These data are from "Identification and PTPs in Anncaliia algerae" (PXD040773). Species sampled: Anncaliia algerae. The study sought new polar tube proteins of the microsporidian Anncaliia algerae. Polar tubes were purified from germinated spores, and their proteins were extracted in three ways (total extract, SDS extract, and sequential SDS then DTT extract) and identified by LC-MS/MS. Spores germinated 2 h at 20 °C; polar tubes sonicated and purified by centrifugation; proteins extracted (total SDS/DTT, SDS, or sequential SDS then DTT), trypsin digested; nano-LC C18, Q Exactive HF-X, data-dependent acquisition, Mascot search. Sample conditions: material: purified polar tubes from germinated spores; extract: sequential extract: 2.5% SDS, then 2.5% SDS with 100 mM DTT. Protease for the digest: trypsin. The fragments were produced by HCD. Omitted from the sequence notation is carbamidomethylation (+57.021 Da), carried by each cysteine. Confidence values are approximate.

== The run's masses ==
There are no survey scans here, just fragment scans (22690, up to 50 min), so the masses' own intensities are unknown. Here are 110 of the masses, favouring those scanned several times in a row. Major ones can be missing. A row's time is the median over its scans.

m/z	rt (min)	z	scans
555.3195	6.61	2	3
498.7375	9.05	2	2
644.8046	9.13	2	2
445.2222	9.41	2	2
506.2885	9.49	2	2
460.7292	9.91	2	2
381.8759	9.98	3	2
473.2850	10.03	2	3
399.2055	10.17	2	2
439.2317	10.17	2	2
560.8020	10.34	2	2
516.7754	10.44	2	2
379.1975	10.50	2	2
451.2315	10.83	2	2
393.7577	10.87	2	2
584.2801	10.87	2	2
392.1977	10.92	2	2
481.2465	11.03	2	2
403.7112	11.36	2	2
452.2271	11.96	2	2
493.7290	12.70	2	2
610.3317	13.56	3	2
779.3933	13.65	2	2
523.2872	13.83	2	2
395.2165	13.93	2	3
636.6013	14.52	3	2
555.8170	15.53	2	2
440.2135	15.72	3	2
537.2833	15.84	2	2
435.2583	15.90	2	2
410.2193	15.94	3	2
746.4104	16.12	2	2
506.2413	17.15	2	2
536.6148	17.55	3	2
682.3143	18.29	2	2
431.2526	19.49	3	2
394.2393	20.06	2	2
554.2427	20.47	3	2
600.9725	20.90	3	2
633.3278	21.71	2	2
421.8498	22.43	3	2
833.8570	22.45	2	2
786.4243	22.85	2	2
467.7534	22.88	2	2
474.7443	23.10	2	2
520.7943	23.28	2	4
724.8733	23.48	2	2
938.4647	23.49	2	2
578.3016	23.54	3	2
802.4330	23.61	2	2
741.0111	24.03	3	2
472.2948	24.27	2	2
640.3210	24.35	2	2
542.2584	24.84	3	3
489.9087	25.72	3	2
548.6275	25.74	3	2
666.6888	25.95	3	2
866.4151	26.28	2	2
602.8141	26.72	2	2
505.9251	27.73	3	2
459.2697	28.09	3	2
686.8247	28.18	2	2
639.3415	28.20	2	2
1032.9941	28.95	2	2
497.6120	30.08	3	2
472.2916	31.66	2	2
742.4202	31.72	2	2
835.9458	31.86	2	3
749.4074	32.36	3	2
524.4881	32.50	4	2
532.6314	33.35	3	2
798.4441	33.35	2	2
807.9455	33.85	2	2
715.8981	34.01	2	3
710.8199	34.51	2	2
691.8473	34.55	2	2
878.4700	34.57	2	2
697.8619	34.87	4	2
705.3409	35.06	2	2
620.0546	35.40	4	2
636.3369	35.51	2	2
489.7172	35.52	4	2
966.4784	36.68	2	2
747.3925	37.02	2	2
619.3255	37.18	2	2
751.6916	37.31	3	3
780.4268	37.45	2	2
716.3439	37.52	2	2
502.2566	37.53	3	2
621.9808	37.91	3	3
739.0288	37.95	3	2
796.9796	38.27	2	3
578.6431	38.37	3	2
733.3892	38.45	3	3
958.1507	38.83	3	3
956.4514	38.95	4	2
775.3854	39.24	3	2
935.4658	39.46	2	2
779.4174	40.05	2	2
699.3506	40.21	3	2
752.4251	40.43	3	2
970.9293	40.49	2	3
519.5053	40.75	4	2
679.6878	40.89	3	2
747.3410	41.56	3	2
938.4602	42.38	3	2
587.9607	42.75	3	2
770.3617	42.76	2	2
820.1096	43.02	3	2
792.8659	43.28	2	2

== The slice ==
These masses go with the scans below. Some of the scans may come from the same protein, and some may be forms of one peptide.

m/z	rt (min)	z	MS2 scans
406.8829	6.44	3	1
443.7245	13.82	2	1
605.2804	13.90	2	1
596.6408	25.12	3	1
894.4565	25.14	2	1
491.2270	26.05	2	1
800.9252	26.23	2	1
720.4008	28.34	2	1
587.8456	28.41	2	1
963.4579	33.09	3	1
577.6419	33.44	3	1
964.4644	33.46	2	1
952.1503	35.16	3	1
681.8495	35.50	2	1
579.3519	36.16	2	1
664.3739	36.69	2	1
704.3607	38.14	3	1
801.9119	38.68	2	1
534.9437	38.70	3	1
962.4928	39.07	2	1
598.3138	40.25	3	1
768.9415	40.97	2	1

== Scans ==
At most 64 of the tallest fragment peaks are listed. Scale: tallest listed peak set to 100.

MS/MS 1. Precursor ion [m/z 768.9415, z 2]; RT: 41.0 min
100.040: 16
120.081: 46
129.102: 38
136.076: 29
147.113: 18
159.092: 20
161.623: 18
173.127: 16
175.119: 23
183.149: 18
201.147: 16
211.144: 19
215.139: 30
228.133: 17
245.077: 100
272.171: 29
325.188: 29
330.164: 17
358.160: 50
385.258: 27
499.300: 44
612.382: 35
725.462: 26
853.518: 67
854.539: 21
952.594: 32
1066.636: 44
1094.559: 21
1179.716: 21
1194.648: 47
Fragment annotation: 175.12 [y1 +R], 385.26 [y3 +PL], 499.30 [y4 +N], 612.38 [y5 +I], 725.46 [y6 +L], 853.52 [y7 +Q], 952.59 [y8 +V], 1066.64 [y9 +N], 1179.72 [y10 +L], 245.08 [b2 +DE], 358.16 [b3 +I], 330.16 [a3], 183.15 [int(PL-CO)], 211.14 [int(PL)], 228.13 [int(LN)], 325.19 [int(INP)]
Best match: DEILNVQLINPLR
Confidence: confident
From: Uncharacterized protein (H312_03273, A0A059EWC0)

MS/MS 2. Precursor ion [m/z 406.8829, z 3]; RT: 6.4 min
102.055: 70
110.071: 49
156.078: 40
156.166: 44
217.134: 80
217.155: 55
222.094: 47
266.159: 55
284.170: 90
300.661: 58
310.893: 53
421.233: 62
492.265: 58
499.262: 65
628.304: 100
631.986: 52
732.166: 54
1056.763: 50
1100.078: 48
Fragment annotation: 284.17 [y2 +HK], 421.23 [y3 +H], 492.27 [y4 +A], 499.26 [b4], 628.30 [b5 +E], 266.16 [y2-H2O], 102.06 [imm E], 110.07 [imm H]
Best match: IRNDEVAHHK
Confidence: confident
From: Uncharacterized protein (H312_00432, A0A059F4P1)

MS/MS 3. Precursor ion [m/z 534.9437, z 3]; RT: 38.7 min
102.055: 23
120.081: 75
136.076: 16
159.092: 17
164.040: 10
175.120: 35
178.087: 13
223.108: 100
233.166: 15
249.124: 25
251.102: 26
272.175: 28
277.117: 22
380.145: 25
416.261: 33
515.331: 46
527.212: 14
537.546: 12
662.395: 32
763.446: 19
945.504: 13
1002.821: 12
Fragment annotation: 175.12 [y1 +R], 416.26 [y3 +QL], 515.33 [y4 +V], 662.40 [y5 +F], 763.45 [y6 +T], 251.10 [b2 +SY], 380.15 [b3 +E], 527.21 [b4 +F], 223.11 [a2], 249.12 [int(TF)], 277.12 [int(EF)], 102.06 [imm E], 120.08 [imm F], 136.08 [imm Y]
Best match: SYEFIEATFVQLR
Confidence: confident
From: Uncharacterized protein (H312_00432, A0A059F4P1)

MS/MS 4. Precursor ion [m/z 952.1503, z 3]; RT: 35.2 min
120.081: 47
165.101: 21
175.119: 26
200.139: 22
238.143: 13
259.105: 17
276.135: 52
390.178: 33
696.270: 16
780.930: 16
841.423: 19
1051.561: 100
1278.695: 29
Fragment annotation: 175.12 [y1 +R], 841.42 [y6], 1051.56 [y8 +PI], 1278.70 [y10 +NL], 276.14 [b2 +FQ], 390.18 [b3 +N], 259.11 [b2-NH3], 120.08 [imm F]
Best match: FQNIGENKETSQSINLPINLYFER
Confidence: probable
From: Uncharacterized protein (H312_00432, A0A059F4P1)

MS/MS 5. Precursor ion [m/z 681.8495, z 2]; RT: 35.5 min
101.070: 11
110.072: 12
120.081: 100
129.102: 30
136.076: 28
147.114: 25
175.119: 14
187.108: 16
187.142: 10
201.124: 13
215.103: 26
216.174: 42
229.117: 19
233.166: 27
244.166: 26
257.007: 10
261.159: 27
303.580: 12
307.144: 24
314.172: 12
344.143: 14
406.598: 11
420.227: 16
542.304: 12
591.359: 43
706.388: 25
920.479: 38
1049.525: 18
Fragment annotation: 175.12 [y1 +R], 591.36 [y5], 706.39 [y6 +D], 920.48 [y8 +DV], 1049.53 [y9 +E], 215.10 [b2 +VD], 314.17 [b3 +V], 187.11 [a2], 201.12 [int(VE-CO)], 229.12 [int(VE)], 344.14 [int(DVE)], 120.08 [imm F]
Best match: VDVEDVDIGVFR
Confidence: confident
From: Proteasome alpha-type subunits domain-containing protein (H312_00335, A0A059F5C7)

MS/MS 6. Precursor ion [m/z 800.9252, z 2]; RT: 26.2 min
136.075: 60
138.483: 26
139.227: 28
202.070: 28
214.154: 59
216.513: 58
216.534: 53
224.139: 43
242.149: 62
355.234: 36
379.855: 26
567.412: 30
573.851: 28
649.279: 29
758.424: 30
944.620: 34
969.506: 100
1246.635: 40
Fragment annotation: 758.42 [y6], 969.51 [y8 +PN], 1246.64 [y10 +YN], 242.15 [b2 +QL], 355.23 [b3 +I], 224.14 [b2-H2O], 214.15 [a2], 136.08 [imm Y]
Best match: QLIYNPNNLENIR
Confidence: probable
From: Uncharacterized protein (H312_03273, A0A059EWC0)

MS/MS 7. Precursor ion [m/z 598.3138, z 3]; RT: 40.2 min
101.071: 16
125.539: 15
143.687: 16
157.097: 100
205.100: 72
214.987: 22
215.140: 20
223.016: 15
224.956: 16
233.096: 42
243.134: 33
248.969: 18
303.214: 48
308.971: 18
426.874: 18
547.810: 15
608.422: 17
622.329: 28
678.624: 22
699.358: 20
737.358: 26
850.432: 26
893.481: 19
Fragment annotation: 303.21 [y2 +KR], 622.33 [y5 +GFD], 737.36 [y6 +D], 850.43 [y7 +L], 233.10 [b2 +TM], 205.10 [a2], 101.07 [imm Q]
Best match: TMLELLNQLDGFDKR
Confidence: probable
From: AAA+ ATPase domain-containing protein (H312_00423, A0A059F5C6)

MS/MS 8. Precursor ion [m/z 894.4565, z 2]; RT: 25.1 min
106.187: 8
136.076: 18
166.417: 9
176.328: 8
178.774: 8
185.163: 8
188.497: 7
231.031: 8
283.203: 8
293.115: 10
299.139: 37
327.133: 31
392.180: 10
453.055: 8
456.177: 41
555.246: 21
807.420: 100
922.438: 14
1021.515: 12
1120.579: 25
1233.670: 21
Fragment annotation: 807.42 [y7], 922.44 [y8 +D], 1021.52 [y9 +V], 1120.58 [y10 +V], 1233.67 [y11 +I], 327.13 [b2 +YY], 456.18 [b3 +E], 555.25 [b4 +V], 299.14 [a2], 293.12 [int(YE)], 392.18 [int(YEV)], 136.08 [imm Y]
Best match: YYEVIVVDPNHNGIR
Confidence: confident
From: Ribosomal protein L15 (H312_01557, A0A059F1H3)

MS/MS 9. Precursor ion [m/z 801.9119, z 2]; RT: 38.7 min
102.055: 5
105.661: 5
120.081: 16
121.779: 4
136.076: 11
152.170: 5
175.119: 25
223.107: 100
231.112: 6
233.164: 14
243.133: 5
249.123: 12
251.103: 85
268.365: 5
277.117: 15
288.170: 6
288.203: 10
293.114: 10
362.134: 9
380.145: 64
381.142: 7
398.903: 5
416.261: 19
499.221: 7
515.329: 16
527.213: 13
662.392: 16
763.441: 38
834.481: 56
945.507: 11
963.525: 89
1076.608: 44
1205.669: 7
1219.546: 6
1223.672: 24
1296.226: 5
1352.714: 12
Same neutral mass as scan 3, at another charge and at about the same time. Shared peaks include that scan's b2, b3, b4, y1, y3, y4, y5 and y6.
Fragment annotation: 175.12 [y1 +R], 288.20 [y2 +L], 416.26 [y3 +Q], 515.33 [y4 +V], 662.39 [y5 +F], 763.44 [y6 +T], 834.48 [y7 +A], 963.53 [y8 +E], 1076.61 [y9 +I], 1223.67 [y10 +F], 1352.71 [y11 +E], 251.10 [b2 +SY], 380.15 [b3 +E], 527.21 [b4 +F], 945.51 [y8-H2O], 1205.67 [y10-H2O], 362.13 [b3-H2O], 223.11 [a2], 499.22 [a4], 231.11 [int(TF-H2O)], 243.13 [int(IE)], 249.12 [int(TF)], 277.12 [int(EF)], 293.11 [int(YE)], 102.06 [imm E], 120.08 [imm F], 136.08 [imm Y]
Best match: SYEFIEATFVQLR
Confidence: confident
From: Uncharacterized protein (H312_00432, A0A059F4P1)

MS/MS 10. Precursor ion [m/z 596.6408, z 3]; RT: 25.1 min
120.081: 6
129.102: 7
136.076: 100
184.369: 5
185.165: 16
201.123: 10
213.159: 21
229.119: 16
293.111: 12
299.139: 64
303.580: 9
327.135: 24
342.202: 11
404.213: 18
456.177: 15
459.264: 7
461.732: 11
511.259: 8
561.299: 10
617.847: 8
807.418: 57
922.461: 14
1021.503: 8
The same neutral mass as scan 8, in a different charge state and at about the same time. Shared peaks include that scan's b2, b3, y7 and y9.
Fragment annotation: 459.26 [y4], 807.42 [y7 +PNH], 404.21 [y7 2+], 922.46 [y8 +D], 461.73 [y8 2+], 1021.50 [y9 +V], 511.26 [y9 2+], 327.14 [b2 +YY], 456.18 [b3 +E], 299.14 [a2], 185.17 [int(VI-CO)], 201.12 [int(EV-CO)], 213.16 [int(VI)], 229.12 [int(EV)], 293.11 [int(YE)], 342.20 [int(EVI)], 136.08 [imm Y]
Best match: YYEVIVVDPNHNGIR
Confidence: probable
From: Ribosomal protein L15 (H312_01557, A0A059F1H3)

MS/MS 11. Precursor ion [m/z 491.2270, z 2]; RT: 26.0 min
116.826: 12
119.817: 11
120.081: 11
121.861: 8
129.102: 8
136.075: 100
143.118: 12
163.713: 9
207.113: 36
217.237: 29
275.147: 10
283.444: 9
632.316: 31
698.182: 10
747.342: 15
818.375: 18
Fragment annotation: 632.32 [y4], 747.34 [y5 +D], 818.38 [y6 +A], 207.11 [a2], 120.08 [imm F], 136.08 [imm Y]
Best match: YADFYFR
Confidence: confident
From: Eukaryotic translation initiation factor 4E (H312_03204, A0A059EWW8)

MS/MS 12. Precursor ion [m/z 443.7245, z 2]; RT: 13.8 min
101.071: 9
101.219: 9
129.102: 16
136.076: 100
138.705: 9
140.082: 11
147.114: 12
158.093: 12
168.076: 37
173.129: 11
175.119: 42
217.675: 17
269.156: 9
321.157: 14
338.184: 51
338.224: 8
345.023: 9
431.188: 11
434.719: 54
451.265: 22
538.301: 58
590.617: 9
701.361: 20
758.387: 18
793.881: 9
Fragment annotation: 175.12 [y1 +R], 338.18 [y2 +Y], 451.27 [y3 +I], 538.30 [y4 +S], 701.36 [y5 +Y], 758.39 [y6 +G], 168.08 [b2-H2O], 101.07 [a1], 158.09 [a2], 321.16 [a3], 434.72 [precursor-H2O 2+], 136.08 [imm Y]
Best match: QGYSIYR
Confidence: confident
From: Ribosomal protein L15 (H312_01557, A0A059F1H3)

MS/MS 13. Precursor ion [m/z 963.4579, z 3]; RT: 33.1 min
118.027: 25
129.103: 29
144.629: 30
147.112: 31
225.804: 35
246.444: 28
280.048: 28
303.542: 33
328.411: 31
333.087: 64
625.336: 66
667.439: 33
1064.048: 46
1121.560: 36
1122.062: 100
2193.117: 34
Fragment annotation: 147.11 [y1 +K], 625.34 [y5], 1064.05 [y19 2+], 1121.56 [y20 2+ +D], 333.09 [b3 +CGD], 129.10 [y1-H2O]
Best match: CGDSNIDSPVAVRPTSEAIMYPYFAK
Confidence: possible
From: proline--tRNA ligase (H312_00167, A0A059F678), if the peptide is right

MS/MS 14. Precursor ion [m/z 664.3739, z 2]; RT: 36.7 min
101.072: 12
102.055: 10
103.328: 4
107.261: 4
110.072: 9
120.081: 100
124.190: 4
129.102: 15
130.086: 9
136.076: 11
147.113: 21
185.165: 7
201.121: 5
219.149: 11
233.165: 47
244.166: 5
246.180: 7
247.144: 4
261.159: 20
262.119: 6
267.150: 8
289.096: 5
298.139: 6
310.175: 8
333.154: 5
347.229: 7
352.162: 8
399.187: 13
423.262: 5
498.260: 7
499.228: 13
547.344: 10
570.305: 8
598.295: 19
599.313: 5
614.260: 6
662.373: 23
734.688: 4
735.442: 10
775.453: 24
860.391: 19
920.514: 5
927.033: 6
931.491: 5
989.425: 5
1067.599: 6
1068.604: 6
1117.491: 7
Fragment annotation: 147.11 [y1 +K], 310.18 [y2 +Y], 423.26 [y3 +L], 735.44 [y6 +AQL], 920.51 [y8 +NA], 1067.60 [y9 +F], 261.16 [b2 +LF], 129.10 [y1-H2O], 130.09 [y1-NH3], 599.31 [y10-NH3 2+], 233.17 [a2], 262.12 [int(FN)], 333.15 [int(FNA)], 101.07 [imm Q], 120.08 [imm F], 136.08 [imm Y], 1068.60 [y9 isotope]
Best match: LFFNAAQLLYK
Confidence: confident
From: Uncharacterized protein (H312_03273, A0A059EWC0)
Another precursor seems to contribute: FVDHVFDEQVIDSLTVK, 3+, precursor 664.34. Ions: 246.18 [y2], 247.14 [b2], 347.23 [y3], 499.23 [b4], 547.34 [y5], 598.30 [b5], 662.37 [y6], 775.45 [y7], 860.39 [b7], 1117.49 [b9]

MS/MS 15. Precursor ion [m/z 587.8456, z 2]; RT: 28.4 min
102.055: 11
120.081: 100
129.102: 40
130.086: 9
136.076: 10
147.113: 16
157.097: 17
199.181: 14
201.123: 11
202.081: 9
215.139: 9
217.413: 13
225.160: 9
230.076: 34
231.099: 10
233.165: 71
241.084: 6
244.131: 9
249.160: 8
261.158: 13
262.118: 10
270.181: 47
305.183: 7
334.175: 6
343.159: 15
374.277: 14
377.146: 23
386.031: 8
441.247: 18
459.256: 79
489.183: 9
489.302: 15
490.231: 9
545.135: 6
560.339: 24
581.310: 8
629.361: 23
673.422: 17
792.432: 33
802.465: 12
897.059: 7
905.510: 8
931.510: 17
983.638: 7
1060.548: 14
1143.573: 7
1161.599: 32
Fragment annotation: 147.11 [y1 +K], 305.18 [y3 +TG], 459.26 [y5 +PG], 629.36 [y7 +GL], 792.43 [y8 +Y], 905.51 [y9 +L], 157.10 [b2 +GV], 270.18 [b3 +I], 130.09 [y1-NH3], 441.25 [y5-H2O], 129.10 [a2], 334.18 [int(LYG)], 136.08 [imm Y]
Best match: GVILYGLPGTGK
Confidence: confident
From: AAA+ ATPase domain-containing protein (H312_00423, A0A059F5C6)

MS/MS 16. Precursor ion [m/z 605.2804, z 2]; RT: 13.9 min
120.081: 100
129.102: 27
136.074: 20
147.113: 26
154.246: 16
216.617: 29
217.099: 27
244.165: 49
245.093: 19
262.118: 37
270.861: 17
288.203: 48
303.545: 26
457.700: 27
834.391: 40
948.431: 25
Fragment annotation: 147.11 [y1 +K], 244.17 [y2 +P], 834.39 [y7], 262.12 [b2 +FN], 129.10 [y1-H2O], 245.09 [b2-NH3], 120.08 [imm F], 136.07 [imm Y]
Best match: FNNPDNYTPK
Confidence: probable
From: Uncharacterized protein (H312_00432, A0A059F4P1)

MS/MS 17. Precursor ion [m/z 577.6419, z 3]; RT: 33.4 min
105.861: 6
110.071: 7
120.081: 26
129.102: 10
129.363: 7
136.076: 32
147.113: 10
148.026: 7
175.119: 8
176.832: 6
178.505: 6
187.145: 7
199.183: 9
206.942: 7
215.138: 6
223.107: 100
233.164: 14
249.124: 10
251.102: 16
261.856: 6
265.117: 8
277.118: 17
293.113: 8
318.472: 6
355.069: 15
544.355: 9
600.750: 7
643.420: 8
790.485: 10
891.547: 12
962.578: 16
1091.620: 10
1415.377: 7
Compared with scan 3, the neutral mass is about 128.09 Da heavier. Shared peaks include scan 3's b2. Moved by the same mass: scan 3's y3 to 544.36 (y4 here), y4 to 643.42 (y5 here), y5 to 790.49 (y6 here), y6 to 891.55 (y7 here).
Fragment annotation: 147.11 [y1 +K], 544.36 [y4 +QLR], 643.42 [y5 +V], 790.49 [y6 +F], 891.55 [y7 +T], 962.58 [y8 +A], 1091.62 [y9 +E], 251.10 [b2 +SY], 129.10 [y1-H2O], 223.11 [a2], 249.12 [int(TF)], 265.12 [int(YE-CO)], 277.12 [int(EF)], 293.11 [int(YE)], 120.08 [imm F], 136.08 [imm Y]
Best match: SYEFIEATFVQLRK
Confidence: confident
From: Uncharacterized protein (H312_00432, A0A059F4P1)

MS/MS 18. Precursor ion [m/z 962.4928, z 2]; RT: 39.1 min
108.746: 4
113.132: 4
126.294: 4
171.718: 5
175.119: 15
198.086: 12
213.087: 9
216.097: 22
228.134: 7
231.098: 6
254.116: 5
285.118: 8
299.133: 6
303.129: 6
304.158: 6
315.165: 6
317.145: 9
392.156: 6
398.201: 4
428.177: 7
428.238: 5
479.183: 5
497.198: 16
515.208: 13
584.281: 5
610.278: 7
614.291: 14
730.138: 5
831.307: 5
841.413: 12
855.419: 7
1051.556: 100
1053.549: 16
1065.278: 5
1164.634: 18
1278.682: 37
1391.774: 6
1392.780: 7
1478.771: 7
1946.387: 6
Compared with scan 4, the neutral mass is about 930.46 Da lighter. Recurring here: scan 4's y1, y6, y8 and y10.
Fragment annotation: 175.12 [y1 +R], 304.16 [y2 +E], 614.29 [y4 +YF], 841.41 [y6 +NL], 1051.56 [y8 +PI], 1164.63 [y9 +L], 1278.68 [y10 +N], 1391.77 [y11 +I], 231.10 [b2 +ET], 213.09 [b2-H2O], 428.18 [b4-H2O], 515.21 [b5-H2O], 855.42 [b8-H2O], 198.09 [int(SQ-H2O)], 216.10 [int(SQ)], 228.13 [int(IN)], 285.12 [int(SQS-H2O)], 299.13 [int(TSQ-H2O)], 303.13 [int(SQS)], 315.17 [int(SIN)], 317.15 [int(TSQ)], 1392.78 [y11 isotope]
Best match: ETSQSINLPINLYFER
Confidence: confident
From: Uncharacterized protein (H312_00432, A0A059F4P1)

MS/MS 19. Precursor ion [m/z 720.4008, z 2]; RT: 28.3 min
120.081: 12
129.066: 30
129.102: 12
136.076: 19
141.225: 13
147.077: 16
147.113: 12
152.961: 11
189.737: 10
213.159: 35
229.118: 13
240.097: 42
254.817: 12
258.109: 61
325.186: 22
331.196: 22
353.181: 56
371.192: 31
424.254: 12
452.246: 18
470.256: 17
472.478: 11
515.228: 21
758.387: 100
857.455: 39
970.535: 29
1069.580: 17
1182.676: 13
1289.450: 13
Fragment annotation: 147.11 [y1 +K], 331.20 [y3 +SP], 758.39 [y7], 857.46 [y8 +V], 970.54 [y9 +I], 1182.68 [y11 +IV], 258.11 [b2 +EQ], 371.19 [b3 +I], 470.26 [b4 +V], 129.10 [y1-H2O], 240.10 [b2-H2O], 353.18 [b3-H2O], 452.25 [b4-H2O], 213.16 [int(IV)], 515.23 [int(PCGIS)]
Best match: EQIVIVPCGISPK
Confidence: confident
From: proline--tRNA ligase (H312_00167, A0A059F678)

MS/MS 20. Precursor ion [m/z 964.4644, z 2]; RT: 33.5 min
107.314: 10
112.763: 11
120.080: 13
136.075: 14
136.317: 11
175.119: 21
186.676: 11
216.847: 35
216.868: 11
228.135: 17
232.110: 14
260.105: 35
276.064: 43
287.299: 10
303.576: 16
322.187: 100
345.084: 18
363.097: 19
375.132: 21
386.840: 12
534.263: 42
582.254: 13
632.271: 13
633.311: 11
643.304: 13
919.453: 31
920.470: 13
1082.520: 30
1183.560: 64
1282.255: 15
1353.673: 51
Fragment annotation: 175.12 [y1 +R], 322.19 [y2 +F], 534.26 [y4 +PD], 919.45 [y8], 1082.52 [y9 +Y], 1183.56 [y10 +T], 1353.67 [y12 +GI], 260.11 [b2 +VC], 375.13 [b3 +D], 632.27 [b6 +SIG], 232.11 [a2], 276.06 [int(CD)], 345.08 [int(CDS-H2O)], 363.10 [int(CDS)], 120.08 [imm F], 136.08 [imm Y]
Best match: VCDSIGITYSGLQPDFR
Confidence: confident
From: Proteasome alpha-type subunits domain-containing protein (H312_00335, A0A059F5C7)

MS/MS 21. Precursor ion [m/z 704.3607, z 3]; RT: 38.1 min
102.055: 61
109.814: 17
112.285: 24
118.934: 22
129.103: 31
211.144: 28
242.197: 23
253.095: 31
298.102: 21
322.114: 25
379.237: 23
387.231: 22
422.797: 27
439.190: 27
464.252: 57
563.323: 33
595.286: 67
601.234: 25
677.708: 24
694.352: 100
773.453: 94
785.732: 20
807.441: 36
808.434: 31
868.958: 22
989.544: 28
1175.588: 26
Fragment annotation: 464.25 [y4], 563.32 [y5 +V], 773.45 [y7 +PL], 387.23 [y7 2+], 989.54 [y9 +TD], 1175.59 [y11 +GE], 253.10 [b2 +DH], 439.19 [b4 +SV], 595.29 [b6 +VG], 694.35 [b7 +V], 807.44 [b8 +L], 129.10 [y1-H2O], 322.11 [b3-H2O], 211.14 [int(PL)], 102.06 [imm E]
Best match: DHSVVGVLEGETDPLVSVMK
Confidence: confident
From: AAA+ ATPase domain-containing protein (H312_00423, A0A059F5C6)

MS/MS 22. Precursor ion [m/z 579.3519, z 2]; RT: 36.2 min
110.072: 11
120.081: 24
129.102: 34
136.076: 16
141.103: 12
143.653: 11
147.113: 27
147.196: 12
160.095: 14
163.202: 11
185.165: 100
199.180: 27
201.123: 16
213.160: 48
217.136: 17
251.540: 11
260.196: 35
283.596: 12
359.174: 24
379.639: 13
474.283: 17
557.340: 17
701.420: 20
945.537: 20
Fragment annotation: none
Best match: unknown

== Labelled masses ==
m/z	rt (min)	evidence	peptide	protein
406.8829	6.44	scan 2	IRNDEVAHHK	Uncharacterized protein (A0A059F4P1)
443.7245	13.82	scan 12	QGYSIYR	Ribosomal protein L15 (A0A059F1H3)
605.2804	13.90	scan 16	FNNPDNYTPK	Uncharacterized protein (A0A059F4P1)
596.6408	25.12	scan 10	YYEVIVVDPNHNGIR	Ribosomal protein L15 (A0A059F1H3)
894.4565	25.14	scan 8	YYEVIVVDPNHNGIR	Ribosomal protein L15 (A0A059F1H3)
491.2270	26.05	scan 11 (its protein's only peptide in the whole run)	YADFYFR	Eukaryotic translation initiation factor 4E (A0A059EWW8) (rests on one peptide)
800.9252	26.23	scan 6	QLIYNPNNLENIR	Uncharacterized protein (A0A059EWC0)
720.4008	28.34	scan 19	EQIVIVPCGISPK	proline--tRNA ligase (A0A059F678)
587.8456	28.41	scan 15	GVILYGLPGTGK	AAA+ ATPase domain-containing protein (A0A059F5C6)
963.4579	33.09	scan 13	CGDSNIDSPVAVRPTSEAIMYPYFAK (uncertain)	proline--tRNA ligase (A0A059F678), if the peptide is right
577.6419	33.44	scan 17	SYEFIEATFVQLRK	Uncharacterized protein (A0A059F4P1)
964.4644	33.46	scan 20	VCDSIGITYSGLQPDFR	Proteasome alpha-type subunits domain-containing protein (A0A059F5C7)
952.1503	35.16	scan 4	FQNIGENKETSQSINLPINLYFER	Uncharacterized protein (A0A059F4P1)
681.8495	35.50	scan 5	VDVEDVDIGVFR	Proteasome alpha-type subunits domain-containing protein (A0A059F5C7)
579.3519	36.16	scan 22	unknown	-
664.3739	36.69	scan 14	LFFNAAQLLYK	Uncharacterized protein (A0A059EWC0)
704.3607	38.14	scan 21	DHSVVGVLEGETDPLVSVMK	AAA+ ATPase domain-containing protein (A0A059F5C6)
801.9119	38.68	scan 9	SYEFIEATFVQLR	Uncharacterized protein (A0A059F4P1)
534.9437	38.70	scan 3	SYEFIEATFVQLR	Uncharacterized protein (A0A059F4P1)
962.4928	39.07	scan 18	ETSQSINLPINLYFER	Uncharacterized protein (A0A059F4P1)
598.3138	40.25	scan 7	TMLELLNQLDGFDKR	AAA+ ATPase domain-containing protein (A0A059F5C6)
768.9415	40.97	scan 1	DEILNVQLINPLR	Uncharacterized protein (A0A059EWC0)

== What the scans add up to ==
- Scans 1, 6 and 14: 3 peptides of Uncharacterized protein (H312_03273, A0A059EWC0). These scans cover residues 201-211, 245-257 and 266-278 of its 386 residues.
- Scans 2, 3, 4, 9, 16, 17 and 18: 6 peptides of Uncharacterized protein (H312_00432, A0A059F4P1). These scans cover residues 50-59, 62-75, 142-151 and 289-312 of its 319 residues.
- Scans 5 and 20: 2 peptides of Proteasome alpha-type subunits domain-containing protein (H312_00335, A0A059F5C7). These scans cover residues 66-82 and 211-222 of its 245 residues.
- Scans 7, 15 and 21: 3 peptides of AAA+ ATPase domain-containing protein (H312_00423, A0A059F5C6). These scans cover residues 137-156, 202-213 and 289-303 of its 421 residues.
- Scans 8, 10 and 12: 2 peptides of Ribosomal protein L15 (H312_01557, A0A059F1H3). These scans cover residues 57-63 and 129-143 of its 204 residues.